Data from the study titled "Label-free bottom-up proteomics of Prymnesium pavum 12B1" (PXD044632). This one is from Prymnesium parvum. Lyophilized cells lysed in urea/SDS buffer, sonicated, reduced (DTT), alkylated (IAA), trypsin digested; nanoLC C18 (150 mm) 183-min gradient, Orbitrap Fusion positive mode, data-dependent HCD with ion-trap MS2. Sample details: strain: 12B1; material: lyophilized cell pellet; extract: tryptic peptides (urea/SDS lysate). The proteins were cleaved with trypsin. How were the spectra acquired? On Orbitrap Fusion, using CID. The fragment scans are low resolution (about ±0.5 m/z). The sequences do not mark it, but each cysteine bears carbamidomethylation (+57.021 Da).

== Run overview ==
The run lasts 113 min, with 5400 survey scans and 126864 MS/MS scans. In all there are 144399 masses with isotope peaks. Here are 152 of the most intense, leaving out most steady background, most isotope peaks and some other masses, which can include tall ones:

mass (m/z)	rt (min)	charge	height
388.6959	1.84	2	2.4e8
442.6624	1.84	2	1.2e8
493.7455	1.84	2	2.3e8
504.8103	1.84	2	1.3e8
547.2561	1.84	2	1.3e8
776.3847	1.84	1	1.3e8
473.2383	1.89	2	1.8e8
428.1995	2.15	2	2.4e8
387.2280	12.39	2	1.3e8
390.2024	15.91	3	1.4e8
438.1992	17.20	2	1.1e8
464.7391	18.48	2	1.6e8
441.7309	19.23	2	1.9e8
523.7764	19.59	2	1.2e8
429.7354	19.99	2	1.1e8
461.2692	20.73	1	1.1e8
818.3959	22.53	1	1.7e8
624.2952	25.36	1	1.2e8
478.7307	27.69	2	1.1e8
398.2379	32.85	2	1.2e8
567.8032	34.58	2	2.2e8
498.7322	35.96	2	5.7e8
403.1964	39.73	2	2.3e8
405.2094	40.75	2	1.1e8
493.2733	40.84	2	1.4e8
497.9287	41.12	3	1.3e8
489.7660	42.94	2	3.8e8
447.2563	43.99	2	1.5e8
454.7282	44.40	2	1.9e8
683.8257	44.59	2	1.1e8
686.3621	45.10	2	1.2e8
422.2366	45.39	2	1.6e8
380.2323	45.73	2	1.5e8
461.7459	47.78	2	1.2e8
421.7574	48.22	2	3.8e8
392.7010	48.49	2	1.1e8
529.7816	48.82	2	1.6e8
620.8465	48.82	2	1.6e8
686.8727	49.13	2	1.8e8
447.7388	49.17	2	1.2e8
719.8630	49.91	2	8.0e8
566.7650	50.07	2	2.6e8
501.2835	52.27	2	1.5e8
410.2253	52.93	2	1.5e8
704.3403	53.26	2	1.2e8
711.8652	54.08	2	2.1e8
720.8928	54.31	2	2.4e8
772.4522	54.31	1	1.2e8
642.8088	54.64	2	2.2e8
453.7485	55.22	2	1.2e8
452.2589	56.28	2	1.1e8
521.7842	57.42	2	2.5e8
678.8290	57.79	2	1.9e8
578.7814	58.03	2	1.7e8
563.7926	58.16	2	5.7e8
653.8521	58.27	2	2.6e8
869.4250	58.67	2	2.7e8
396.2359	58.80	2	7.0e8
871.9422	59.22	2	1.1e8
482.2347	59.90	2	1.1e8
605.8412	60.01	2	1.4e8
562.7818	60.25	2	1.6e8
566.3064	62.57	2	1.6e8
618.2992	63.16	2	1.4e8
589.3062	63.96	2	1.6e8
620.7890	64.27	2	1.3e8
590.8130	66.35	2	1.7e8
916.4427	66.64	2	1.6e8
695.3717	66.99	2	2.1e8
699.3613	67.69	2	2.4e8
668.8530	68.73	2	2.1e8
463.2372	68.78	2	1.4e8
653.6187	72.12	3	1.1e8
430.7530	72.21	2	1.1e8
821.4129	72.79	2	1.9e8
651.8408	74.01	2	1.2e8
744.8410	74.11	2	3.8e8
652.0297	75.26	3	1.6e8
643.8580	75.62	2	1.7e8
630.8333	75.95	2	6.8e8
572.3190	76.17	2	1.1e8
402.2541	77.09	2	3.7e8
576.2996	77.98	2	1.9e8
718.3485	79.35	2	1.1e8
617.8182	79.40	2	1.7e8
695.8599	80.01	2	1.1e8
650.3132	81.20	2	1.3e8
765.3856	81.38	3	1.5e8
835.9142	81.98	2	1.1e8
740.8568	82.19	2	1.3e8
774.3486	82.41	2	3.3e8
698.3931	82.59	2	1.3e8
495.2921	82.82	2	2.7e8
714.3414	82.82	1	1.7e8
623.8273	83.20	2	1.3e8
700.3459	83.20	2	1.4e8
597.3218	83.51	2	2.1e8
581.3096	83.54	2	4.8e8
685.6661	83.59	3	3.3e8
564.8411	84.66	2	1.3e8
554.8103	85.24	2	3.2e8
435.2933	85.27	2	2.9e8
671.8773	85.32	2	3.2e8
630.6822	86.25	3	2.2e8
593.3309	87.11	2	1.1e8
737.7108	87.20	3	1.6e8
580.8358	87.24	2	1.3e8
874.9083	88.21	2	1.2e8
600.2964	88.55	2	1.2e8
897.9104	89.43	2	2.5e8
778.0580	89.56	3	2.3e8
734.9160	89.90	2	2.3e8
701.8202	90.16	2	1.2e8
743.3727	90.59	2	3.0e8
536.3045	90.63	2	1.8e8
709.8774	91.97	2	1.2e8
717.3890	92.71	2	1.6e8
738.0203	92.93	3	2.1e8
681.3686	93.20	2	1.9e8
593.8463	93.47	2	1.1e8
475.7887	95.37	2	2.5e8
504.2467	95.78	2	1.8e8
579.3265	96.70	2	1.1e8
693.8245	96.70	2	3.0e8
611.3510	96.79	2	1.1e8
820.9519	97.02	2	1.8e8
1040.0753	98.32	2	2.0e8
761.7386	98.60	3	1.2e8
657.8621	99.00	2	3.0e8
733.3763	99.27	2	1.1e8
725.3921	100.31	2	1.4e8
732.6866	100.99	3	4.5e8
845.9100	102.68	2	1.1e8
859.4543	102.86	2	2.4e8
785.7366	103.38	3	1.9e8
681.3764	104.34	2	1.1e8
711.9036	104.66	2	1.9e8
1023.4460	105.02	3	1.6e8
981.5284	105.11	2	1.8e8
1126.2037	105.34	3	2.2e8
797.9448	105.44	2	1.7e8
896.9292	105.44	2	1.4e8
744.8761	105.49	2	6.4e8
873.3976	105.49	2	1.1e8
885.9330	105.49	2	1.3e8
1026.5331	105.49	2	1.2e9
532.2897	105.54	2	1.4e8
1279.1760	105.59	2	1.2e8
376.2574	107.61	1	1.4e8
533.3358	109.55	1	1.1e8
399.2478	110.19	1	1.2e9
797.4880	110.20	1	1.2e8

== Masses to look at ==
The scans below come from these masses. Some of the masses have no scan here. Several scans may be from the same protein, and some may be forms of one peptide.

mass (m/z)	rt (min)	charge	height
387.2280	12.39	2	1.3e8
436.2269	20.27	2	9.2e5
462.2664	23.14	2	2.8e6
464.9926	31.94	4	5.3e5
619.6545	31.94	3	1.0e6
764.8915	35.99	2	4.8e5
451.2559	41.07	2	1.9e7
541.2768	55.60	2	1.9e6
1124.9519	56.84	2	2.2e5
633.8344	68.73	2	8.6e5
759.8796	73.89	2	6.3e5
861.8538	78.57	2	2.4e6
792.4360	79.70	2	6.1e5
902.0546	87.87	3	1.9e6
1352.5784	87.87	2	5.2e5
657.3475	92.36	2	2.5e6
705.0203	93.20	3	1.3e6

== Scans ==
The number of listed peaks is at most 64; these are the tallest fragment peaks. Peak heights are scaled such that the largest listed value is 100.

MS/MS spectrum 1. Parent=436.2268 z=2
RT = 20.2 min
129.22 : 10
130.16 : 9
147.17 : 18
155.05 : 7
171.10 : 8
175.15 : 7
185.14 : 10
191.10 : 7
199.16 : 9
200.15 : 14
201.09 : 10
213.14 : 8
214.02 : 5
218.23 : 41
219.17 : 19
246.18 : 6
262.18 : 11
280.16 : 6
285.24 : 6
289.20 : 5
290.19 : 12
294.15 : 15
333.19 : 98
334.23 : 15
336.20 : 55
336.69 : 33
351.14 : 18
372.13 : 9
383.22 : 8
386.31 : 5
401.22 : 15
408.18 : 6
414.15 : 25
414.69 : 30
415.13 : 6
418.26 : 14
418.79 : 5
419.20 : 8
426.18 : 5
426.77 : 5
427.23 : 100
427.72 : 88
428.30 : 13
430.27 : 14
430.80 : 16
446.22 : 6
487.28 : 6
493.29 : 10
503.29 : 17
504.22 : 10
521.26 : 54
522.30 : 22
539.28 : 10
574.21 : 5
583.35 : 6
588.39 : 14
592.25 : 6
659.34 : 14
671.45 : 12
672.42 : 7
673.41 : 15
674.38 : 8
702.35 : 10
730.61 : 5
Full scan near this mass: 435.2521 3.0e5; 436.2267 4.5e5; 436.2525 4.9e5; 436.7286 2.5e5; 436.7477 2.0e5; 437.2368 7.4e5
Top candidate: EAPAGIADK
Confidence in the match: 99%
From: Uncharacterized protein (AB1Y20_006408, A0AB34J4F5)
Labelled peaks:
129.22 : 10 none
130.16 : 9 none
147.17 : 18 y1
155.05 : 7 none
171.10 : 8 none
175.15 : 7 none
185.14 : 10 none
191.10 : 7 none
199.16 : 9 none
200.15 : 14 none
201.09 : 10 none
213.14 : 8 none
214.02 : 5 none
218.23 : 41 none
219.17 : 19 none
246.18 : 6 none
262.18 : 11 y2
280.16 : 6 b3-H2O
285.24 : 6 none
289.20 : 5 none
290.19 : 12 none
294.15 : 15 none
333.19 : 98 y3
334.23 : 15 none
336.20 : 55 y7²⁺
336.69 : 33 none
351.14 : 18 b4-H2O
372.13 : 9 none
383.22 : 8 none
386.31 : 5 none
401.22 : 15 none
408.18 : 6 b5-H2O
414.15 : 25 none
414.69 : 30 none
415.13 : 6 none
418.26 : 14 none
418.79 : 5 none
419.20 : 8 none
426.18 : 5 b5
426.77 : 5 none
427.23 : 100 prec-H2O²⁺
427.72 : 88 none
428.30 : 13 none
430.27 : 14 none
430.80 : 16 none
446.22 : 6 y4
487.28 : 6 none
493.29 : 10 none
503.29 : 17 y5
504.22 : 10 none
521.26 : 54 b6-H2O
522.30 : 22 b6-H2O M+1
539.28 : 10 b6
574.21 : 5 y6
583.35 : 6 none
588.39 : 14 none
592.25 : 6 b7-H2O
659.34 : 14 none
671.45 : 12 y7
672.42 : 7 y7 M+1
673.41 : 15 none
674.38 : 8 none
702.35 : 10 none
730.61 : 5 none

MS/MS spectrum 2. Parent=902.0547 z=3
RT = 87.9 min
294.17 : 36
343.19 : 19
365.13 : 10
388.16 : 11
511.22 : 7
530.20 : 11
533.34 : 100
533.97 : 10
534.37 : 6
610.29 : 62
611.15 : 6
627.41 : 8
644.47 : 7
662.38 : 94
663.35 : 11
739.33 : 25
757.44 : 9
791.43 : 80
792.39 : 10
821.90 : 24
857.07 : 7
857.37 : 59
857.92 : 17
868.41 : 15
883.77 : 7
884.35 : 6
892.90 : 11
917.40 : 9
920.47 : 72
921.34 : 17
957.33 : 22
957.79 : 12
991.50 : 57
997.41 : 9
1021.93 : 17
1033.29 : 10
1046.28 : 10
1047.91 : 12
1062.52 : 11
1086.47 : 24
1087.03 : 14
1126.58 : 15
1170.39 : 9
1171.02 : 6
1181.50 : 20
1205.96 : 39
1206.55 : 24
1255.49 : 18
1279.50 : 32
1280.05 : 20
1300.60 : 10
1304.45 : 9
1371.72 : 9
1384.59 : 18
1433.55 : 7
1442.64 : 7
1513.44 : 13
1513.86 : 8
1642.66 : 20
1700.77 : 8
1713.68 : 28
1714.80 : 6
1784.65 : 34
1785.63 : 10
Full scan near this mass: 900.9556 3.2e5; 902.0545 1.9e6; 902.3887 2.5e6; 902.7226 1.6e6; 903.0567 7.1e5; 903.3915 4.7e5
Top candidate: AAAEPAVEEEEEEEEAAEEEPAAFK
Confidence in the match: 99%
From: Uncharacterized protein (AB1Y20_006408, A0AB34J4F5)
Labelled peaks:
294.17 : 36 y2
343.19 : 19 b4
365.13 : 10 y3
388.16 : 11 none
511.22 : 7 b6
530.20 : 11 none
533.34 : 100 y5
533.97 : 10 none
534.37 : 6 none
610.29 : 62 b7
611.15 : 6 b7 M+1
627.41 : 8 none
644.47 : 7 y6-H2O
662.38 : 94 y6
663.35 : 11 y6 M+1
739.33 : 25 b8
757.44 : 9 b14²⁺
791.43 : 80 y7
792.39 : 10 y7 M+1
821.90 : 24 b15²⁺
857.07 : 7 none
857.37 : 59 b16²⁺
857.92 : 17 none
868.41 : 15 b9
883.77 : 7 b17-H2O²⁺
884.35 : 6 none
892.90 : 11 b17²⁺
917.40 : 9 none
920.47 : 72 y8
921.34 : 17 y8 M+1
957.33 : 22 b18²⁺
957.79 : 12 none
991.50 : 57 y9
997.41 : 9 b10
1021.93 : 17 b19²⁺
1033.29 : 10 none
1046.28 : 10 none
1047.91 : 12 y18²⁺
1062.52 : 11 y10
1086.47 : 24 b20²⁺
1087.03 : 14 none
1126.58 : 15 b11
1170.39 : 9 b22²⁺
1171.02 : 6 none
1181.50 : 20 y21²⁺
1205.96 : 39 b23²⁺
1206.55 : 24 none
1255.49 : 18 b12
1279.50 : 32 b24²⁺
1280.05 : 20 none
1300.60 : 10 none
1304.45 : 9 none
1371.72 : 9 none
1384.59 : 18 b13
1433.55 : 7 none
1442.64 : 7 none
1513.44 : 13 none
1513.86 : 8 none
1642.66 : 20 b15
1700.77 : 8 none
1713.68 : 28 b16
1714.80 : 6 b16 M+1
1784.65 : 34 b17
1785.63 : 10 b17 M+1

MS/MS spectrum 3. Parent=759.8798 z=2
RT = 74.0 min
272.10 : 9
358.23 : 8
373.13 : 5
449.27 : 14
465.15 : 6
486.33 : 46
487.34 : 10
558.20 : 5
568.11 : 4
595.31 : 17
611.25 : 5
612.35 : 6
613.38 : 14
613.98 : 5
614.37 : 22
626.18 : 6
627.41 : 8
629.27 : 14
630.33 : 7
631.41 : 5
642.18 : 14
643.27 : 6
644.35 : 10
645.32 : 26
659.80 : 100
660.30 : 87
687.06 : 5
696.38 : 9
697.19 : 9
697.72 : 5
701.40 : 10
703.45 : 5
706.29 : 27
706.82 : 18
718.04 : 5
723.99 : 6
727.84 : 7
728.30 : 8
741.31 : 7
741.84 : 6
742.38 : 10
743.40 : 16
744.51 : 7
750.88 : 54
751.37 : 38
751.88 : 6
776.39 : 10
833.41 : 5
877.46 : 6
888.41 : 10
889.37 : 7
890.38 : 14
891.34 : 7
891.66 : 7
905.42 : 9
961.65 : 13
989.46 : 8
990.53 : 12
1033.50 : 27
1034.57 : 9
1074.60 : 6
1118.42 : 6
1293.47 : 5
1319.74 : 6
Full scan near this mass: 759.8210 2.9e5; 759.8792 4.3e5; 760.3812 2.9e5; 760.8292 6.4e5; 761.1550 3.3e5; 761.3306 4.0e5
Top candidate: LSPM[+15.9949]LAFEQP[+15.9949]TPR
Confidence in the match: 70%
Competing matches: LSP[+15.9949]MLAFEQP[+15.9949]TPR (10%); LSPM[+15.9949]LAFEQPTP[+15.9949]R (5%)
Too few site-determining ions to place the modification firmly.
From: Uncharacterized protein (AB1Y20_017064, A0AB34IC92)
Labelled peaks (first sequence):
272.10 : 9 y2
358.23 : 8 none
373.13 : 5 y3
449.27 : 14 none
465.15 : 6 none
486.33 : 46 y4
487.34 : 10 y4 M+1
558.20 : 5 b5
568.11 : 4 none
595.31 : 17 none
611.25 : 5 none
612.35 : 6 b6-NH3
613.38 : 14 none
613.98 : 5 none
614.37 : 22 y5
626.18 : 6 none
627.41 : 8 none
629.27 : 14 b6
630.33 : 7 b6 M+1
631.41 : 5 none
642.18 : 14 none
643.27 : 6 none
644.35 : 10 none
645.32 : 26 none
659.80 : 100 y11²⁺
660.30 : 87 none
687.06 : 5 none
696.38 : 9 none
697.19 : 9 none
697.72 : 5 none
701.40 : 10 none
703.45 : 5 y12²⁺
706.29 : 27 none
706.82 : 18 none
718.04 : 5 none
723.99 : 6 none
727.84 : 7 none
728.30 : 8 none
741.31 : 7 none
741.84 : 6 none
742.38 : 10 none
743.40 : 16 y6
744.51 : 7 y6 M+1
750.88 : 54 prec-H2O²⁺
751.37 : 38 none
751.88 : 6 none
776.39 : 10 b7
833.41 : 5 none
877.46 : 6 a8
888.41 : 10 none
889.37 : 7 none
890.38 : 14 y7
891.34 : 7 y7 M+1
891.66 : 7 none
905.42 : 9 b8
961.65 : 13 y8
989.46 : 8 none
990.53 : 12 none
1033.50 : 27 b9
1034.57 : 9 b9 M+1
1074.60 : 6 y9
1118.42 : 6 none
1293.47 : 5 none
1319.74 : 6 none

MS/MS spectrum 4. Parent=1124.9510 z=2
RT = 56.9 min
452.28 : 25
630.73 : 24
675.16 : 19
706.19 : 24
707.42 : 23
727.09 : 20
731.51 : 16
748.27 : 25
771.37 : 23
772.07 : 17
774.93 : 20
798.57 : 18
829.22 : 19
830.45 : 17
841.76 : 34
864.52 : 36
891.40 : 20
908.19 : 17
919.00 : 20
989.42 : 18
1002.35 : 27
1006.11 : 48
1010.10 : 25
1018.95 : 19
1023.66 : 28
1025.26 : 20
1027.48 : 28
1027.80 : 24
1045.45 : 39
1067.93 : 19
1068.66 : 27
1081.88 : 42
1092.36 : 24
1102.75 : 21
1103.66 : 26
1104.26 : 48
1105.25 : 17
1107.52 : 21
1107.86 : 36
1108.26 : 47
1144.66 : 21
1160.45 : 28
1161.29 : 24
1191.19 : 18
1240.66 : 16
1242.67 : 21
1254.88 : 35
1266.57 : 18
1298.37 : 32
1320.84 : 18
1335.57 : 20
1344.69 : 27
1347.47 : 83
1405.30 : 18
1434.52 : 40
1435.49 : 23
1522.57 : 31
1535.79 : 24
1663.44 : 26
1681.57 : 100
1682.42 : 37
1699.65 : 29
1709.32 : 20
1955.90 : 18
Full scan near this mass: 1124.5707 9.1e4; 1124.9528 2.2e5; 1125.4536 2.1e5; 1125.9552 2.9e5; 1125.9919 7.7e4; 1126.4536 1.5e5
Top candidate: LVQGAVCSSGECCNADCSFK
Confidence in the match: 90%
From: Disintegrin domain-containing protein (AB1Y20_014363, A0AB34IGL3)
Labelled peaks:
452.28 : 25 b5-NH3
630.73 : 24 none
675.16 : 19 none
706.19 : 24 none
707.42 : 23 none
727.09 : 20 none
731.51 : 16 none
748.27 : 25 none
771.37 : 23 none
772.07 : 17 none
774.93 : 20 none
798.57 : 18 none
829.22 : 19 none
830.45 : 17 none
841.76 : 34 y14²⁺
864.52 : 36 none
891.40 : 20 none
908.19 : 17 none
919.00 : 20 none
989.42 : 18 none
1002.35 : 27 none
1006.11 : 48 none
1010.10 : 25 none
1018.95 : 19 y18²⁺
1023.66 : 28 none
1025.26 : 20 none
1027.48 : 28 none
1027.80 : 24 none
1045.45 : 39 none
1067.93 : 19 none
1068.66 : 27 y19²⁺
1081.88 : 42 none
1092.36 : 24 none
1102.75 : 21 none
1103.66 : 26 none
1104.26 : 48 none
1105.25 : 17 none
1107.52 : 21 none
1107.86 : 36 none
1108.26 : 47 none
1144.66 : 21 none
1160.45 : 28 none
1161.29 : 24 none
1191.19 : 18 none
1240.66 : 16 none
1242.67 : 21 none
1254.88 : 35 none
1266.57 : 18 none
1298.37 : 32 none
1320.84 : 18 none
1335.57 : 20 none
1344.69 : 27 none
1347.47 : 83 y11
1405.30 : 18 none
1434.52 : 40 y12
1435.49 : 23 y12 M+1
1522.57 : 31 b14
1535.79 : 24 none
1663.44 : 26 none
1681.57 : 100 y14
1682.42 : 37 y14 M+1
1699.65 : 29 none
1709.32 : 20 none
1955.90 : 18 none

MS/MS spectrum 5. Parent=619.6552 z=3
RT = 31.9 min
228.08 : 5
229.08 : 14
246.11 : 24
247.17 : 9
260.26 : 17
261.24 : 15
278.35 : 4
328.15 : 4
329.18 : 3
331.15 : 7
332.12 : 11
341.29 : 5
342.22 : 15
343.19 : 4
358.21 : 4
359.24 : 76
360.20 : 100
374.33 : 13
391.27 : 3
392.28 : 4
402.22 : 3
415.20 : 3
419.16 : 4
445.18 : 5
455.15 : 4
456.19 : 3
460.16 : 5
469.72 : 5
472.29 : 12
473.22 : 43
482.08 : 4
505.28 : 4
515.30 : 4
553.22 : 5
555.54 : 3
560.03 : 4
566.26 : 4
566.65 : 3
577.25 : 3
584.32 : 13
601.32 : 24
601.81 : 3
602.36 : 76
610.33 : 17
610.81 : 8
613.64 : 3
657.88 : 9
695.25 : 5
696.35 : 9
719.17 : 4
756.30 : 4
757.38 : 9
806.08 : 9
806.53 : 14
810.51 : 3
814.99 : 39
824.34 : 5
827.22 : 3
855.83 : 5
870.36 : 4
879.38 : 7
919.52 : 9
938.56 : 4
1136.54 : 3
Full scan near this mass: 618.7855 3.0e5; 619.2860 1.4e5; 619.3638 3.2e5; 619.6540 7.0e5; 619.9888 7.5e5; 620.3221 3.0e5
Top candidate: VEDAKPVAQLSDEKAEK
Confidence in the match: 99%
From: Uncharacterized protein (AB1Y20_006408, A0AB34J4F5)
Labelled peaks:
228.08 : 5 none
229.08 : 14 b2
246.11 : 24 none
247.17 : 9 none
260.26 : 17 none
261.24 : 15 none
278.35 : 4 none
328.15 : 4 none
329.18 : 3 none
331.15 : 7 none
332.12 : 11 none
341.29 : 5 none
342.22 : 15 none
343.19 : 4 none
358.21 : 4 none
359.24 : 76 none
360.20 : 100 y6²⁺
374.33 : 13 none
391.27 : 3 none
392.28 : 4 none
402.22 : 3 none
415.20 : 3 b4
419.16 : 4 none
445.18 : 5 none
455.15 : 4 none
456.19 : 3 none
460.16 : 5 y8²⁺
469.72 : 5 b9²⁺
472.29 : 12 none
473.22 : 43 none
482.08 : 4 none
505.28 : 4 none
515.30 : 4 none
553.22 : 5 none
555.54 : 3 none
560.03 : 4 y10²⁺
566.26 : 4 none
566.65 : 3 none
577.25 : 3 none
584.32 : 13 none
601.32 : 24 none
601.81 : 3 none
602.36 : 76 none
610.33 : 17 none
610.81 : 8 none
613.64 : 3 none
657.88 : 9 y12²⁺
695.25 : 5 none
696.35 : 9 none
719.17 : 4 none
756.30 : 4 none
757.38 : 9 y14²⁺
806.08 : 9 none
806.53 : 14 y7
810.51 : 3 b8
814.99 : 39 y15²⁺
824.34 : 5 none
827.22 : 3 none
855.83 : 5 none
870.36 : 4 none
879.38 : 7 y16²⁺
919.52 : 9 y8
938.56 : 4 b9
1136.54 : 3 none

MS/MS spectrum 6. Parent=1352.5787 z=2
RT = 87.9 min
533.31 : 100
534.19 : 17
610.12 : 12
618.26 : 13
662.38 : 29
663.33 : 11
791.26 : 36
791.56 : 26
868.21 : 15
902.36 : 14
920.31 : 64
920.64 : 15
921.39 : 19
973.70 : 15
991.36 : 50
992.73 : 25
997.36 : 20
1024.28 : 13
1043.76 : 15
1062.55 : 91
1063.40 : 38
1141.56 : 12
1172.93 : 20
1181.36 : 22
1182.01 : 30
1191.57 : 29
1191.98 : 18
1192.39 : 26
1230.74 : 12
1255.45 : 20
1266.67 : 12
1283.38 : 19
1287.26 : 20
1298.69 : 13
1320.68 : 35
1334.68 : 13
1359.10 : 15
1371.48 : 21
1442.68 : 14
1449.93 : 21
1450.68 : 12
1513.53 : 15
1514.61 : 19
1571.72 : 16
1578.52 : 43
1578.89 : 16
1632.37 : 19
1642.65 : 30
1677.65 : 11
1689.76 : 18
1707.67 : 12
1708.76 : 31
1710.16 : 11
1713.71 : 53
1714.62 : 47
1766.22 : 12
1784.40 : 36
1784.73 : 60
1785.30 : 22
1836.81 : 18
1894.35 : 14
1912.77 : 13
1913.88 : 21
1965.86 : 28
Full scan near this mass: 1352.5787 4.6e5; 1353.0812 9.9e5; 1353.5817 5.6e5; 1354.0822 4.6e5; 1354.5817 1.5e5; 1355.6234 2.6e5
Same neutral mass as scan 2, at another charge and at about the same time. Shared peaks include that scan's b16, b17, y5, y6, y7, y8, y9 and y10.
Top candidate: AAAEPAVEEEEEEEEAAEEEPAAFK
Confidence in the match: 99%
From: Uncharacterized protein (AB1Y20_006408, A0AB34J4F5)
Labelled peaks:
533.31 : 100 y5
534.19 : 17 y5 M+1
610.12 : 12 b7
618.26 : 13 none
662.38 : 29 y6
663.33 : 11 y6 M+1
791.26 : 36 y7
791.56 : 26 none
868.21 : 15 b9
902.36 : 14 y8-H2O
920.31 : 64 y8
920.64 : 15 none
921.39 : 19 none
973.70 : 15 none
991.36 : 50 y9
992.73 : 25 none
997.36 : 20 b10
1024.28 : 13 none
1043.76 : 15 none
1062.55 : 91 y10
1063.40 : 38 y10 M+1
1141.56 : 12 none
1172.93 : 20 none
1181.36 : 22 none
1182.01 : 30 y21²⁺
1191.57 : 29 y11
1191.98 : 18 none
1192.39 : 26 none
1230.74 : 12 none
1255.45 : 20 b12
1266.67 : 12 none
1283.38 : 19 none
1287.26 : 20 none
1298.69 : 13 none
1320.68 : 35 y12
1334.68 : 13 none
1359.10 : 15 none
1371.48 : 21 none
1442.68 : 14 none
1449.93 : 21 none
1450.68 : 12 none
1513.53 : 15 b14
1514.61 : 19 none
1571.72 : 16 none
1578.52 : 43 y14
1578.89 : 16 none
1632.37 : 19 none
1642.65 : 30 b15
1677.65 : 11 none
1689.76 : 18 y15-H2O
1707.67 : 12 y15
1708.76 : 31 none
1710.16 : 11 none
1713.71 : 53 b16
1714.62 : 47 b16 M+1
1766.22 : 12 none
1784.40 : 36 none
1784.73 : 60 b17
1785.30 : 22 none
1836.81 : 18 y16
1894.35 : 14 none
1912.77 : 13 none
1913.88 : 21 b18
1965.86 : 28 y17

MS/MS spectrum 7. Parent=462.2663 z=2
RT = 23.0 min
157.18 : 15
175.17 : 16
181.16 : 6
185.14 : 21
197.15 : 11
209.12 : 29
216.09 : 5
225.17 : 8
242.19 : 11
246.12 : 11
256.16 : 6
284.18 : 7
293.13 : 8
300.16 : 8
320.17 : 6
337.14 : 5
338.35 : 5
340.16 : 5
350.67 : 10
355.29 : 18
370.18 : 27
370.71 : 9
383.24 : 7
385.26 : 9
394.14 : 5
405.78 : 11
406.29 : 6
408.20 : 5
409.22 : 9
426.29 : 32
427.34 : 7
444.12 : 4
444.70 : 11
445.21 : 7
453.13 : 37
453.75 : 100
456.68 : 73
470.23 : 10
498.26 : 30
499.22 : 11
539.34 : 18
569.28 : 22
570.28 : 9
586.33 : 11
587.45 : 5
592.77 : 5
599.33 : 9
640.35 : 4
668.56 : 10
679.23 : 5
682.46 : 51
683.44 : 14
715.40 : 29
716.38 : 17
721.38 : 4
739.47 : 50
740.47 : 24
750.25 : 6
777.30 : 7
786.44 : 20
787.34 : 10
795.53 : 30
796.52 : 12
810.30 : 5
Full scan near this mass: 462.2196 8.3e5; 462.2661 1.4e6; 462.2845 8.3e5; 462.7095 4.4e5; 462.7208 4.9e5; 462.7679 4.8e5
Top candidate: LAAELAAHK
Confidence in the match: 99%
From: SAM domain-containing protein (AB1Y20_010277, A0AB34K8G0)
Labelled peaks:
157.18 : 15 a2
175.17 : 16 none
181.16 : 6 none
185.14 : 21 b2
197.15 : 11 none
209.12 : 29 none
216.09 : 5 none
225.17 : 8 none
242.19 : 11 none
246.12 : 11 none
256.16 : 6 b3
284.18 : 7 y2
293.13 : 8 none
300.16 : 8 none
320.17 : 6 none
337.14 : 5 y3-H2O
338.35 : 5 none
340.16 : 5 none
350.67 : 10 none
355.29 : 18 y3
370.18 : 27 y7²⁺
370.71 : 9 none
383.24 : 7 none
385.26 : 9 b4
394.14 : 5 none
405.78 : 11 y8²⁺
406.29 : 6 none
408.20 : 5 none
409.22 : 9 y4-NH3
426.29 : 32 y4
427.34 : 7 y4 M+1
444.12 : 4 none
444.70 : 11 none
445.21 : 7 none
453.13 : 37 none
453.75 : 100 prec-H2O²⁺
456.68 : 73 none
470.23 : 10 none
498.26 : 30 b5
499.22 : 11 b5 M+1
539.34 : 18 y5
569.28 : 22 b6
570.28 : 9 b6 M+1
586.33 : 11 none
587.45 : 5 none
592.77 : 5 none
599.33 : 9 none
640.35 : 4 b7
668.56 : 10 none
679.23 : 5 none
682.46 : 51 none
683.44 : 14 none
715.40 : 29 none
716.38 : 17 none
721.38 : 4 y7-H2O
739.47 : 50 y7
740.47 : 24 y7 M+1
750.25 : 6 none
777.30 : 7 b8
786.44 : 20 none
787.34 : 10 none
795.53 : 30 none
796.52 : 12 none
810.30 : 5 none

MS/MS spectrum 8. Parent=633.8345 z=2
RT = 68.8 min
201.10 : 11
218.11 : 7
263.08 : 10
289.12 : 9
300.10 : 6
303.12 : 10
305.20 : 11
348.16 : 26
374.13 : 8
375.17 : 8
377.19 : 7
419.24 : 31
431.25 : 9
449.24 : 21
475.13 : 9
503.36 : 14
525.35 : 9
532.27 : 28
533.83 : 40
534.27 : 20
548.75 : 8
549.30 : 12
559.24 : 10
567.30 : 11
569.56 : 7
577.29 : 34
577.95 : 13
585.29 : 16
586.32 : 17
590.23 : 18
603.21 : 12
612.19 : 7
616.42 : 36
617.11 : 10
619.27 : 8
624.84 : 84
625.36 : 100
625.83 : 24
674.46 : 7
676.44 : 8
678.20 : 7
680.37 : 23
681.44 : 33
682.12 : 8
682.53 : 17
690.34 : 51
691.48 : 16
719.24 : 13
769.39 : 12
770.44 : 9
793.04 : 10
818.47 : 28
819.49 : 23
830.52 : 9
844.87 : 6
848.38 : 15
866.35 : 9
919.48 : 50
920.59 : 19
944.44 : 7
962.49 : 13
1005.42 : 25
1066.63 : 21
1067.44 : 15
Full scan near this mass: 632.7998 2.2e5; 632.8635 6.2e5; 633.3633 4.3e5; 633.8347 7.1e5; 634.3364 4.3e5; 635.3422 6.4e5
Top candidate: SLFTQSALNSAK
Confidence in the match: 99%
From: Uncharacterized protein (AB1Y20_017064, A0AB34IC92)
Labelled peaks:
201.10 : 11 b2
218.11 : 7 y2
263.08 : 10 none
289.12 : 9 none
300.10 : 6 none
303.12 : 10 none
305.20 : 11 y3
348.16 : 26 b3
374.13 : 8 none
375.17 : 8 none
377.19 : 7 none
419.24 : 31 y4
431.25 : 9 b4-H2O
449.24 : 21 b4
475.13 : 9 none
503.36 : 14 none
525.35 : 9 none
532.27 : 28 y5
533.83 : 40 y10²⁺
534.27 : 20 none
548.75 : 8 none
549.30 : 12 a5
559.24 : 10 b5-H2O
567.30 : 11 none
569.56 : 7 none
577.29 : 34 b5
577.95 : 13 none
585.29 : 16 y6-H2O
586.32 : 17 y6-NH3
590.23 : 18 none
603.21 : 12 y6
612.19 : 7 none
616.42 : 36 none
617.11 : 10 none
619.27 : 8 none
624.84 : 84 prec-H2O²⁺
625.36 : 100 none
625.83 : 24 none
674.46 : 7 none
676.44 : 8 none
678.20 : 7 none
680.37 : 23 none
681.44 : 33 none
682.12 : 8 none
682.53 : 17 none
690.34 : 51 y7
691.48 : 16 y7 M+1
719.24 : 13 none
769.39 : 12 none
770.44 : 9 none
793.04 : 10 none
818.47 : 28 y8
819.49 : 23 none
830.52 : 9 b8-H2O
844.87 : 6 none
848.38 : 15 b8
866.35 : 9 none
919.48 : 50 y9
920.59 : 19 y9 M+1
944.44 : 7 b9-H2O
962.49 : 13 b9
1005.42 : 25 none
1066.63 : 21 y10
1067.44 : 15 y10 M+1

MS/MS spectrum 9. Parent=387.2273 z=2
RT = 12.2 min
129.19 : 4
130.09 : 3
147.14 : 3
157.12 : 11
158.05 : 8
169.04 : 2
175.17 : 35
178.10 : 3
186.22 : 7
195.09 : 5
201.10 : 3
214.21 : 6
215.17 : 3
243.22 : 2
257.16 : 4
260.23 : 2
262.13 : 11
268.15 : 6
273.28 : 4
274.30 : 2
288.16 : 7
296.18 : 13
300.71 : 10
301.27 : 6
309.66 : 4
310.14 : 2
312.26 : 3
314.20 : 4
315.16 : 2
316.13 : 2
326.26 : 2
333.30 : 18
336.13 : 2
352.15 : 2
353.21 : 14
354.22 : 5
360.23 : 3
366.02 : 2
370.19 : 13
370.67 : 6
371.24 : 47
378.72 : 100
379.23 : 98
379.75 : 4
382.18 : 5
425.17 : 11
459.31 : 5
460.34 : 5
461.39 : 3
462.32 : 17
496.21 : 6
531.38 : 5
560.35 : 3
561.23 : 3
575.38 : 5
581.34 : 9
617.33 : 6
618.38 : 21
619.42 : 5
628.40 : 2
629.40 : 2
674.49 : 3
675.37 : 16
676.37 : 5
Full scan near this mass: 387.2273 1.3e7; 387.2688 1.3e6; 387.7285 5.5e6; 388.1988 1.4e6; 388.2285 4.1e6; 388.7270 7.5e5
Top candidate: none found

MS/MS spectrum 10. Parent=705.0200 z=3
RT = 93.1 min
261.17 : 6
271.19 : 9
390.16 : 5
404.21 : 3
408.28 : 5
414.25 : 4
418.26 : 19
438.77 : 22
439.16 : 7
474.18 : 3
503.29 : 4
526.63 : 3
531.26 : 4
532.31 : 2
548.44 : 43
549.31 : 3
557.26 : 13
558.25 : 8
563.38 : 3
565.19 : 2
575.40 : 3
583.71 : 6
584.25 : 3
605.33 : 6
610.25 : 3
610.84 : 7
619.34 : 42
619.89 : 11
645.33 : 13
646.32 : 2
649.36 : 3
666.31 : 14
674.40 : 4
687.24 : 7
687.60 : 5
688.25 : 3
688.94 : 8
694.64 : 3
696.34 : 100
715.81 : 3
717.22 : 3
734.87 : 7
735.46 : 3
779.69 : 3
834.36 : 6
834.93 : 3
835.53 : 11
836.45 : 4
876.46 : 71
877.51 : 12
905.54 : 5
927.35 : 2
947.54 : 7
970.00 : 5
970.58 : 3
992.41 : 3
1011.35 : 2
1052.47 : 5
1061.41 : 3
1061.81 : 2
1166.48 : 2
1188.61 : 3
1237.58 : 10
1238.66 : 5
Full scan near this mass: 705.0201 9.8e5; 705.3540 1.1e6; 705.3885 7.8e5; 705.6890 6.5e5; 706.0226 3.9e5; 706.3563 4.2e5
Top candidate: SSNDKIPYFNAPIYLENK
Confidence in the match: 99%
From: H/ACA ribonucleoprotein complex subunit (AB1Y20_006279, A0AB34J3J2)
Labelled peaks:
261.17 : 6 none
271.19 : 9 b3-H2O
390.16 : 5 y3
404.21 : 3 b4
408.28 : 5 none
414.25 : 4 none
418.26 : 19 none
438.77 : 22 y7²⁺
439.16 : 7 none
474.18 : 3 none
503.29 : 4 y4
526.63 : 3 none
531.26 : 4 y9²⁺
532.31 : 2 none
548.44 : 43 none
549.31 : 3 none
557.26 : 13 none
558.25 : 8 none
563.38 : 3 none
565.19 : 2 none
575.40 : 3 none
583.71 : 6 none
584.25 : 3 none
605.33 : 6 none
610.25 : 3 none
610.84 : 7 none
619.34 : 42 b11²⁺
619.89 : 11 none
645.33 : 13 b6
646.32 : 2 b6 M+1
649.36 : 3 y5-NH3
666.31 : 14 y5
674.40 : 4 none
687.24 : 7 none
687.60 : 5 none
688.25 : 3 none
688.94 : 8 none
694.64 : 3 none
696.34 : 100 none
715.81 : 3 none
717.22 : 3 none
734.87 : 7 y12²⁺
735.46 : 3 none
779.69 : 3 none
834.36 : 6 none
834.93 : 3 none
835.53 : 11 none
836.45 : 4 none
876.46 : 71 y7
877.51 : 12 y7 M+1
905.54 : 5 b8
927.35 : 2 none
947.54 : 7 y8
970.00 : 5 y16²⁺
970.58 : 3 none
992.41 : 3 none
1011.35 : 2 none
1052.47 : 5 b9
1061.41 : 3 none
1061.81 : 2 none
1166.48 : 2 b10
1188.61 : 3 none
1237.58 : 10 b11
1238.66 : 5 b11 M+1

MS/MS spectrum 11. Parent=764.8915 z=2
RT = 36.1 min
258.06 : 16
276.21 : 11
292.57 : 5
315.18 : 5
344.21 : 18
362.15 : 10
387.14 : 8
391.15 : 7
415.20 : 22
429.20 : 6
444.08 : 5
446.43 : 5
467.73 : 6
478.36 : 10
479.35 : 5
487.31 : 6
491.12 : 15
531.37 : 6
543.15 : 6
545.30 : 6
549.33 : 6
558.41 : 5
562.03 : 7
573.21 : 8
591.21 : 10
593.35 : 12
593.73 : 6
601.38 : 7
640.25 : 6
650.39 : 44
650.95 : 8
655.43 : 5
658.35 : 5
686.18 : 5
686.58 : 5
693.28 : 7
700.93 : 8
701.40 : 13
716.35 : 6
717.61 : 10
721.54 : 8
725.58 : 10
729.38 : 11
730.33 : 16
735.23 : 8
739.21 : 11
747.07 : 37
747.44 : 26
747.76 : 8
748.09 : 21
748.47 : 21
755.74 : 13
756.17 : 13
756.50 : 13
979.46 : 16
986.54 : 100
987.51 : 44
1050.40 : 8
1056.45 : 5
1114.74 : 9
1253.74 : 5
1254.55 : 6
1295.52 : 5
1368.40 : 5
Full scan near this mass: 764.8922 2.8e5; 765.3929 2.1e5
Relative to scan 5, the neutral mass is about 328.18 Da lighter. Shared peaks include that scan's b4. Moved by the same mass, divided by the ion's charge: scan 5's y7 to 478.36 (y4 here), y8 to 591.21 (y5 here), y14²⁺ to 593.35 (y11²⁺ here), y15²⁺ to 650.95 (y12²⁺ here).
Top candidate: VEDAKPVAQLSDEK
Confidence in the match: 99%
From: Uncharacterized protein (AB1Y20_006408, A0AB34J4F5)
Labelled peaks:
258.06 : 16 none
276.21 : 11 y2
292.57 : 5 none
315.18 : 5 none
344.21 : 18 b3
362.15 : 10 none
387.14 : 8 a4
391.15 : 7 y3
415.20 : 22 b4
429.20 : 6 none
444.08 : 5 none
446.43 : 5 none
467.73 : 6 none
478.36 : 10 y4
479.35 : 5 none
487.31 : 6 none
491.12 : 15 none
531.37 : 6 none
543.15 : 6 none
545.30 : 6 none
549.33 : 6 none
558.41 : 5 none
562.03 : 7 none
573.21 : 8 none
591.21 : 10 y5
593.35 : 12 y11²⁺
593.73 : 6 none
601.38 : 7 none
640.25 : 6 b6
650.39 : 44 none
650.95 : 8 y12²⁺
655.43 : 5 none
658.35 : 5 none
686.18 : 5 none
686.58 : 5 none
693.28 : 7 none
700.93 : 8 none
701.40 : 13 y6-H2O
716.35 : 6 none
717.61 : 10 none
721.54 : 8 none
725.58 : 10 none
729.38 : 11 none
730.33 : 16 none
735.23 : 8 none
739.21 : 11 none
747.07 : 37 none
747.44 : 26 none
747.76 : 8 none
748.09 : 21 none
748.47 : 21 none
755.74 : 13 none
756.17 : 13 prec-H2O²⁺
756.50 : 13 none
979.46 : 16 none
986.54 : 100 y9
987.51 : 44 y9 M+1
1050.40 : 8 none
1056.45 : 5 none
1114.74 : 9 y10
1253.74 : 5 b12
1254.55 : 6 none
1295.52 : 5 none
1368.40 : 5 none

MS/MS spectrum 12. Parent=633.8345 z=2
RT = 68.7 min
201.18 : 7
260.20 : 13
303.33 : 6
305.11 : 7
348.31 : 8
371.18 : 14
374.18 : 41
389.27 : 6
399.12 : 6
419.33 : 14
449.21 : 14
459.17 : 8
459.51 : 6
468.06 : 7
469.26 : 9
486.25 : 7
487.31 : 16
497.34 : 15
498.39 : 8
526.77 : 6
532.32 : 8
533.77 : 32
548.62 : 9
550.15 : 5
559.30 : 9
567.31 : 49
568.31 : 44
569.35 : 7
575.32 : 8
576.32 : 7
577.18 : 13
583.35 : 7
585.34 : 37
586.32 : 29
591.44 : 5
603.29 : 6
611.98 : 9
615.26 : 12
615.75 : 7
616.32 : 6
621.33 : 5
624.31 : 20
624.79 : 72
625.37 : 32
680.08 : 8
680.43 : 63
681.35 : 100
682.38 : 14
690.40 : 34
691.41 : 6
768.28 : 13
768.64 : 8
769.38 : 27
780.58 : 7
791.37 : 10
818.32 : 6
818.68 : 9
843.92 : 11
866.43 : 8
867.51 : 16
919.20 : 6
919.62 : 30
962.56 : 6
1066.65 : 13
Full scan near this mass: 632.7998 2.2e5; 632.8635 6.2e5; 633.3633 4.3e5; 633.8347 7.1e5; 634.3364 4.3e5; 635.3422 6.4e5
Same precursor as scan 8 and at about the same time. Recurring here: that scan's y4, y5, y6, y7, y8, y9, y10 and y10²⁺.
Top candidate: SLFTQSALNSAK
Confidence in the match: 99%
From: Uncharacterized protein (AB1Y20_017064, A0AB34IC92)
Labelled peaks:
201.18 : 7 none
260.20 : 13 none
303.33 : 6 none
305.11 : 7 y3
348.31 : 8 b3
371.18 : 14 none
374.18 : 41 none
389.27 : 6 none
399.12 : 6 none
419.33 : 14 y4
449.21 : 14 b4
459.17 : 8 none
459.51 : 6 none
468.06 : 7 none
469.26 : 9 none
486.25 : 7 none
487.31 : 16 none
497.34 : 15 none
498.39 : 8 none
526.77 : 6 none
532.32 : 8 y5
533.77 : 32 y10²⁺
548.62 : 9 none
550.15 : 5 none
559.30 : 9 b5-H2O
567.31 : 49 none
568.31 : 44 none
569.35 : 7 none
575.32 : 8 none
576.32 : 7 none
577.18 : 13 b5
583.35 : 7 none
585.34 : 37 none
586.32 : 29 none
591.44 : 5 none
603.29 : 6 y6
611.98 : 9 none
615.26 : 12 none
615.75 : 7 none
616.32 : 6 none
621.33 : 5 none
624.31 : 20 none
624.79 : 72 prec-H2O²⁺
625.37 : 32 none
680.08 : 8 none
680.43 : 63 none
681.35 : 100 none
682.38 : 14 none
690.40 : 34 y7
691.41 : 6 y7 M+1
768.28 : 13 none
768.64 : 8 none
769.38 : 27 none
780.58 : 7 none
791.37 : 10 none
818.32 : 6 none
818.68 : 9 y8
843.92 : 11 none
866.43 : 8 none
867.51 : 16 none
919.20 : 6 none
919.62 : 30 y9
962.56 : 6 b9
1066.65 : 13 y10

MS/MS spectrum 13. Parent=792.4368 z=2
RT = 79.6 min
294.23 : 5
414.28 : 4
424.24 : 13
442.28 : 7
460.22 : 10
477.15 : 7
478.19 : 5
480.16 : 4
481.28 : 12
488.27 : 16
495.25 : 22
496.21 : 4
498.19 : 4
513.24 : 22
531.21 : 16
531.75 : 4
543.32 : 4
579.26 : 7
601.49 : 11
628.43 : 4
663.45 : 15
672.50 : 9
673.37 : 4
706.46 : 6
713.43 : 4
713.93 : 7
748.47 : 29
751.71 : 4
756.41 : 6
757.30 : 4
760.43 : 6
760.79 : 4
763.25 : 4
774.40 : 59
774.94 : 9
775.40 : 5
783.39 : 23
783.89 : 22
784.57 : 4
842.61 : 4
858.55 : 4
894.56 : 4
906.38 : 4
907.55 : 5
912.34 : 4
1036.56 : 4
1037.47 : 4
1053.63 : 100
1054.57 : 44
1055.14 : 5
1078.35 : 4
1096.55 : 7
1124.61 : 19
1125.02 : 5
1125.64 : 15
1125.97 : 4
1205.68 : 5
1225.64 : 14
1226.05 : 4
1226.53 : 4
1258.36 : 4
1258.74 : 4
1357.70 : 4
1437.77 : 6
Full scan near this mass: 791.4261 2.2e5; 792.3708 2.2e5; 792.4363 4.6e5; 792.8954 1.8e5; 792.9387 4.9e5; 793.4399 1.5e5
Top candidate: SASLTAPNGLAIGNAVK
Confidence in the match: 99%
From: Uncharacterized protein (AB1Y20_017064, A0AB34IC92)
Labelled peaks:
294.23 : 5 none
414.28 : 4 y4-NH3
424.24 : 13 none
442.28 : 7 b5-H2O
460.22 : 10 b5
477.15 : 7 none
478.19 : 5 none
480.16 : 4 none
481.28 : 12 none
488.27 : 16 y5
495.25 : 22 none
496.21 : 4 none
498.19 : 4 none
513.24 : 22 b6-H2O
531.21 : 16 b6
531.75 : 4 none
543.32 : 4 none
579.26 : 7 none
601.49 : 11 y6
628.43 : 4 b7
663.45 : 15 none
672.50 : 9 y7
673.37 : 4 y7 M+1
706.46 : 6 none
713.43 : 4 y15²⁺
713.93 : 7 none
748.47 : 29 none
751.71 : 4 none
756.41 : 6 none
757.30 : 4 none
760.43 : 6 none
760.79 : 4 none
763.25 : 4 none
774.40 : 59 none
774.94 : 9 none
775.40 : 5 none
783.39 : 23 prec-H2O²⁺
783.89 : 22 none
784.57 : 4 none
842.61 : 4 y9
858.55 : 4 none
894.56 : 4 b10-H2O
906.38 : 4 none
907.55 : 5 none
912.34 : 4 b10
1036.56 : 4 y11-NH3
1037.47 : 4 none
1053.63 : 100 y11
1054.57 : 44 y11 M+1
1055.14 : 5 none
1078.35 : 4 none
1096.55 : 7 b12
1124.61 : 19 y12
1125.02 : 5 none
1125.64 : 15 none
1125.97 : 4 none
1205.68 : 5 none
1225.64 : 14 y13
1226.05 : 4 none
1226.53 : 4 none
1258.36 : 4 none
1258.74 : 4 none
1357.70 : 4 none
1437.77 : 6 b16

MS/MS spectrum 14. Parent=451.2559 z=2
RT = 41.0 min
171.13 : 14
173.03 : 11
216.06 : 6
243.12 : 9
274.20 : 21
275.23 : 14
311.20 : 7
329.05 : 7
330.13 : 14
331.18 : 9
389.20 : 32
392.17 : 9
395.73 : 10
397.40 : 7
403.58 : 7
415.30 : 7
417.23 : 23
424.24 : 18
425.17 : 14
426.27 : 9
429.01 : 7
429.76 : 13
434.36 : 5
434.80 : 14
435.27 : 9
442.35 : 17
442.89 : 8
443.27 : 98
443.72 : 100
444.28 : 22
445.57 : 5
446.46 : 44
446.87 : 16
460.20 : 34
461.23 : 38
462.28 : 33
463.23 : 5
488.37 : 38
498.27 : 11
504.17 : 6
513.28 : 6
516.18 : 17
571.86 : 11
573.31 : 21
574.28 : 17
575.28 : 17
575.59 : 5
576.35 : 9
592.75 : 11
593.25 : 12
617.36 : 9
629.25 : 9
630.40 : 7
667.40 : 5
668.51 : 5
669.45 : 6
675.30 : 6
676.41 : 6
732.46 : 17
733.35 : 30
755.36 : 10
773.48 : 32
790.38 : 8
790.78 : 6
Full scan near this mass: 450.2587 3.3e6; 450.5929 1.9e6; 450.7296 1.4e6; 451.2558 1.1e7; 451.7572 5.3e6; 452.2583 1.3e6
Top candidate: none found

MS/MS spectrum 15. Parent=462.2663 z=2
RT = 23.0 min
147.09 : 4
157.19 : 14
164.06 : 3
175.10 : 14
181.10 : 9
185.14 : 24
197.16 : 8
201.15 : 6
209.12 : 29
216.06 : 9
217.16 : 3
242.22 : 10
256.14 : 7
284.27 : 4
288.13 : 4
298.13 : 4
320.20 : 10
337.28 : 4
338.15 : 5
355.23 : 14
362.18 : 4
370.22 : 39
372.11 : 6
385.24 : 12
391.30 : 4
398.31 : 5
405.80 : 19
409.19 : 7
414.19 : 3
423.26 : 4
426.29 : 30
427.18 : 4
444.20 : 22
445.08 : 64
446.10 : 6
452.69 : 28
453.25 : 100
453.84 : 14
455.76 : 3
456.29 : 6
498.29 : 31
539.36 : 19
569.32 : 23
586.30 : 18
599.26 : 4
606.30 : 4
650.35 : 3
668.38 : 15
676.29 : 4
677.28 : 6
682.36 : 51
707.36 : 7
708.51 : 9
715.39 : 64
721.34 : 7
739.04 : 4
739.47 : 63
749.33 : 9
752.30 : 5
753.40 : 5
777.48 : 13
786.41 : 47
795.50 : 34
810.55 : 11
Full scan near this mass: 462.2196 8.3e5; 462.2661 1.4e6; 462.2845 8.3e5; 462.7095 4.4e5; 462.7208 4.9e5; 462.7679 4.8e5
Same precursor as scan 7 and at about the same time. Shared peaks include scan 7's b8, y2, y3, y4, y5, y7, y7²⁺ and y8²⁺.
Top candidate: LAAELAAHK
Confidence in the match: 99%
From: SAM domain-containing protein (AB1Y20_010277, A0AB34K8G0)
Labelled peaks:
147.09 : 4 y1
157.19 : 14 a2
164.06 : 3 none
175.10 : 14 none
181.10 : 9 none
185.14 : 24 b2
197.16 : 8 none
201.15 : 6 none
209.12 : 29 none
216.06 : 9 none
217.16 : 3 none
242.22 : 10 none
256.14 : 7 b3
284.27 : 4 y2
288.13 : 4 none
298.13 : 4 none
320.20 : 10 none
337.28 : 4 y3-H2O
338.15 : 5 y3-NH3
355.23 : 14 y3
362.18 : 4 none
370.22 : 39 y7²⁺
372.11 : 6 none
385.24 : 12 b4
391.30 : 4 none
398.31 : 5 none
405.80 : 19 y8²⁺
409.19 : 7 y4-NH3
414.19 : 3 none
423.26 : 4 none
426.29 : 30 y4
427.18 : 4 y4 M+1
444.20 : 22 none
445.08 : 64 none
446.10 : 6 none
452.69 : 28 none
453.25 : 100 prec-H2O²⁺
453.84 : 14 none
455.76 : 3 none
456.29 : 6 none
498.29 : 31 b5
539.36 : 19 y5
569.32 : 23 b6
586.30 : 18 none
599.26 : 4 none
606.30 : 4 none
650.35 : 3 y6-H2O
668.38 : 15 y6
676.29 : 4 none
677.28 : 6 none
682.36 : 51 none
707.36 : 7 none
708.51 : 9 none
715.39 : 64 none
721.34 : 7 y7-H2O
739.04 : 4 none
739.47 : 63 y7
749.33 : 9 none
752.30 : 5 none
753.40 : 5 none
777.48 : 13 b8
786.41 : 47 none
795.50 : 34 none
810.55 : 11 y8

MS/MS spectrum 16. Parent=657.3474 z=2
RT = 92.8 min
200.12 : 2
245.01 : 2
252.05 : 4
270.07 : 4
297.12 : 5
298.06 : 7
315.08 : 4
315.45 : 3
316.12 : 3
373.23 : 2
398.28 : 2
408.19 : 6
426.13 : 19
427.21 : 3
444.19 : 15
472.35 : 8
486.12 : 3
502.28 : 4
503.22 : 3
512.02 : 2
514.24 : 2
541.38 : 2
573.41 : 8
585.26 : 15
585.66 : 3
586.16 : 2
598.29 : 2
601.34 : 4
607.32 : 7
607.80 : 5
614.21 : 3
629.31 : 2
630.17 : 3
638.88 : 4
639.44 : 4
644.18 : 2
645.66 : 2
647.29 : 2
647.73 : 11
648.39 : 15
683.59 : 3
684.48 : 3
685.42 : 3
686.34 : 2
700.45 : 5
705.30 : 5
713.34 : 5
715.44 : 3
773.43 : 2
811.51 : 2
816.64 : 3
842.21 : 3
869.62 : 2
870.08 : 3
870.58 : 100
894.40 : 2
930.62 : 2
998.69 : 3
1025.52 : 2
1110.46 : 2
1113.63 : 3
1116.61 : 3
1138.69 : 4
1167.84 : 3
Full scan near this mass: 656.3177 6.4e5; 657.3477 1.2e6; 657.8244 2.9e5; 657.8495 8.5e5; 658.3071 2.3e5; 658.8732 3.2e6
Top candidate: no confident match

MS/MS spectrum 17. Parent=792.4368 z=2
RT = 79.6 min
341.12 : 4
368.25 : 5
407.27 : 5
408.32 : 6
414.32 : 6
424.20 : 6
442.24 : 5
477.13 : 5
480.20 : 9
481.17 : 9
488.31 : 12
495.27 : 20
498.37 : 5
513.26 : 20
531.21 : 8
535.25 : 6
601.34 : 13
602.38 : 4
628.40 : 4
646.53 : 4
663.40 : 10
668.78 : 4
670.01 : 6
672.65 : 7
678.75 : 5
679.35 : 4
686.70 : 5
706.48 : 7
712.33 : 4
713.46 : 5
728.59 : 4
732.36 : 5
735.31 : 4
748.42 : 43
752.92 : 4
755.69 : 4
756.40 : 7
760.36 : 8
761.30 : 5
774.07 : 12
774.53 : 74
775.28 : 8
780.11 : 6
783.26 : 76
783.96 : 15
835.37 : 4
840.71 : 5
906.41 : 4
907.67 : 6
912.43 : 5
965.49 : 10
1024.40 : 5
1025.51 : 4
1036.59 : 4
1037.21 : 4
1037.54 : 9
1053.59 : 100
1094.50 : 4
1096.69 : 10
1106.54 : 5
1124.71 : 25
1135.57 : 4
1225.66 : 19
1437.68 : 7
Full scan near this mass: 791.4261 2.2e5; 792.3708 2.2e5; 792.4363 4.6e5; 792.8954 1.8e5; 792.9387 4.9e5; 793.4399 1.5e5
The same precursor as scan 13 and at about the same time. Shared peaks include scan 13's b12, b16, y5, y6, y11, y12, y13 and y15²⁺.
Top candidate: SASLTAPNGLAIGNAVK
Confidence in the match: 99%
From: Uncharacterized protein (AB1Y20_017064, A0AB34IC92)
Labelled peaks:
341.12 : 4 b4-H2O
368.25 : 5 none
407.27 : 5 none
408.32 : 6 none
414.32 : 6 y4-NH3
424.20 : 6 none
442.24 : 5 b5-H2O
477.13 : 5 none
480.20 : 9 none
481.17 : 9 none
488.31 : 12 y5
495.27 : 20 none
498.37 : 5 none
513.26 : 20 b6-H2O
531.21 : 8 b6
535.25 : 6 none
601.34 : 13 y6
602.38 : 4 y6 M+1
628.40 : 4 b7
646.53 : 4 none
663.40 : 10 none
668.78 : 4 none
670.01 : 6 none
672.65 : 7 none
678.75 : 5 none
679.35 : 4 none
686.70 : 5 none
706.48 : 7 none
712.33 : 4 none
713.46 : 5 y15²⁺
728.59 : 4 none
732.36 : 5 none
735.31 : 4 none
748.42 : 43 none
752.92 : 4 none
755.69 : 4 none
756.40 : 7 none
760.36 : 8 none
761.30 : 5 none
774.07 : 12 none
774.53 : 74 none
775.28 : 8 none
780.11 : 6 none
783.26 : 76 prec-H2O²⁺
783.96 : 15 none
835.37 : 4 none
840.71 : 5 none
906.41 : 4 none
907.67 : 6 none
912.43 : 5 b10
965.49 : 10 b11-H2O
1024.40 : 5 none
1025.51 : 4 none
1036.59 : 4 y11-NH3
1037.21 : 4 none
1037.54 : 9 none
1053.59 : 100 y11
1094.50 : 4 none
1096.69 : 10 b12
1106.54 : 5 none
1124.71 : 25 y12
1135.57 : 4 b13-H2O
1225.66 : 19 y13
1437.68 : 7 b16

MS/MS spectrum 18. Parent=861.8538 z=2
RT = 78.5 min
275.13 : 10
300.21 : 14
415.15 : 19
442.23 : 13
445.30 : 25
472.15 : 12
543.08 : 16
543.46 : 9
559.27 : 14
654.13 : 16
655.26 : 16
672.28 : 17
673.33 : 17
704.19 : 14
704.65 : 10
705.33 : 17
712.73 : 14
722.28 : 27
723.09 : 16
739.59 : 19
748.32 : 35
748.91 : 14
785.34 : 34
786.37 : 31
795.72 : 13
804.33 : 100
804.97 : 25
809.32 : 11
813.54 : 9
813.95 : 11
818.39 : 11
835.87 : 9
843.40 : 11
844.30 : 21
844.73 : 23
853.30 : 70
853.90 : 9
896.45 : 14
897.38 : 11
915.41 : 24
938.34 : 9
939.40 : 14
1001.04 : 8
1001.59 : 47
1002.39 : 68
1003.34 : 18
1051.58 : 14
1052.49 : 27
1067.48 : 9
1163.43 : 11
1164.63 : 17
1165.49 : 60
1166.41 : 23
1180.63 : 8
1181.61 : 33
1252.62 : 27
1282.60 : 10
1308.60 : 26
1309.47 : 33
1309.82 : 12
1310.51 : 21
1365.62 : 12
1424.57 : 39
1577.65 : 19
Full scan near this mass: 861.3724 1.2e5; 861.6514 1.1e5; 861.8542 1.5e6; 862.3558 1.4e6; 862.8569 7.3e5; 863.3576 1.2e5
Top candidate: no reliable match

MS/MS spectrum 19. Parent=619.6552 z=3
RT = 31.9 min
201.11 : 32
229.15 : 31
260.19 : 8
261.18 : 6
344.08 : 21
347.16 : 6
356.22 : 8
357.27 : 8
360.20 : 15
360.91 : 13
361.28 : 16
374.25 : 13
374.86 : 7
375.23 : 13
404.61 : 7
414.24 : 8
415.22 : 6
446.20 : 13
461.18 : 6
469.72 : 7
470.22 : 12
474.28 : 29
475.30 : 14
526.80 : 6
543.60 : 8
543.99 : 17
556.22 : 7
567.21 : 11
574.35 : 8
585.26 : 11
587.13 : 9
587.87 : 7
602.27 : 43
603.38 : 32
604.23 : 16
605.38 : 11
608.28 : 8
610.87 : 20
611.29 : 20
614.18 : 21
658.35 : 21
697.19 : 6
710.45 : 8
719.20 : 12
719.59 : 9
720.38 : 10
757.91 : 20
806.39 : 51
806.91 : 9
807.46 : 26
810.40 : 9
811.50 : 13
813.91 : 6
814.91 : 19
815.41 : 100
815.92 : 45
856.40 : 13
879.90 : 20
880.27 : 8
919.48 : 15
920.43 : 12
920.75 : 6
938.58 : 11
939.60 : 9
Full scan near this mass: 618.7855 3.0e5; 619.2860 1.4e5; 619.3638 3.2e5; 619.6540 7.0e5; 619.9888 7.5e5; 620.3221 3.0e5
Same precursor as scan 5 and at about the same time. Shared peaks include scan 5's b2, b4, b8, b9, y6²⁺, y7, y8 and y15²⁺.
Top candidate: VEDAKPVAQLSDEKAEK
Confidence in the match: 99%
From: Uncharacterized protein (AB1Y20_006408, A0AB34J4F5)
Labelled peaks:
201.11 : 32 a2
229.15 : 31 b2
260.19 : 8 none
261.18 : 6 none
344.08 : 21 b3
347.16 : 6 y3
356.22 : 8 none
357.27 : 8 none
360.20 : 15 y6²⁺
360.91 : 13 none
361.28 : 16 none
374.25 : 13 none
374.86 : 7 none
375.23 : 13 none
404.61 : 7 none
414.24 : 8 none
415.22 : 6 b4
446.20 : 13 none
461.18 : 6 none
469.72 : 7 none
470.22 : 12 b9²⁺
474.28 : 29 none
475.30 : 14 y4
526.80 : 6 none
543.60 : 8 none
543.99 : 17 none
556.22 : 7 none
567.21 : 11 none
574.35 : 8 none
585.26 : 11 none
587.13 : 9 none
587.87 : 7 none
602.27 : 43 none
603.38 : 32 none
604.23 : 16 none
605.38 : 11 none
608.28 : 8 none
610.87 : 20 none
611.29 : 20 none
614.18 : 21 none
658.35 : 21 none
697.19 : 6 none
710.45 : 8 none
719.20 : 12 none
719.59 : 9 none
720.38 : 10 none
757.91 : 20 y14²⁺
806.39 : 51 y7
806.91 : 9 none
807.46 : 26 none
810.40 : 9 b8
811.50 : 13 none
813.91 : 6 none
814.91 : 19 none
815.41 : 100 y15²⁺
815.92 : 45 none
856.40 : 13 b16²⁺
879.90 : 20 y16²⁺
880.27 : 8 none
919.48 : 15 y8
920.43 : 12 none
920.75 : 6 none
938.58 : 11 b9
939.60 : 9 none

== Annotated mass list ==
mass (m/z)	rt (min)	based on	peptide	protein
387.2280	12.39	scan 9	unknown	-
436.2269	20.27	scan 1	EAPAGIADK	Uncharacterized protein (A0AB34J4F5)
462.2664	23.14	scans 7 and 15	LAAELAAHK	SAM domain-containing protein (A0AB34K8G0)
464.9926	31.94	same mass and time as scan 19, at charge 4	VEDAKPVAQLSDEKAEK	Uncharacterized protein (A0AB34J4F5)
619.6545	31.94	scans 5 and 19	VEDAKPVAQLSDEKAEK	Uncharacterized protein (A0AB34J4F5)
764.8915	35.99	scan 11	VEDAKPVAQLSDEK	Uncharacterized protein (A0AB34J4F5)
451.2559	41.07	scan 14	unknown	-
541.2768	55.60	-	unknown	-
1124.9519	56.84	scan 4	LVQGAVCSSGECCNADCSFK	Disintegrin domain-containing protein (A0AB34IGL3)
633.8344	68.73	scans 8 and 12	SLFTQSALNSAK	Uncharacterized protein (A0AB34IC92)
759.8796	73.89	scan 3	LSPM[+15.9949]LAFEQP[+15.9949]TPR (site uncertain)	Uncharacterized protein (A0AB34IC92)
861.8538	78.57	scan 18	unknown	-
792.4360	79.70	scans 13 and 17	SASLTAPNGLAIGNAVK	Uncharacterized protein (A0AB34IC92)
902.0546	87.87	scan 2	AAAEPAVEEEEEEEEAAEEEPAAFK	Uncharacterized protein (A0AB34J4F5)
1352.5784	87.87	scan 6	AAAEPAVEEEEEEEEAAEEEPAAFK	Uncharacterized protein (A0AB34J4F5)
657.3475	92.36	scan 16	unknown	-
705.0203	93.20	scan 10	SSNDKIPYFNAPIYLENK	H/ACA ribonucleoprotein complex subunit (A0AB34J3J2)

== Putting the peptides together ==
- Scans 1, 2, 5, 6, 11 and 19: 4 peptides of Uncharacterized protein (AB1Y20_006408, A0AB34J4F5). These scans cover residues 42-58, 79-103 and 108-116 of its 228 residues.
- Scans 3, 8, 12, 13 and 17: 3 peptides of Uncharacterized protein (AB1Y20_017064, A0AB34IC92). These scans cover residues 84-96, 694-710 and 919-930 of its 1034 residues.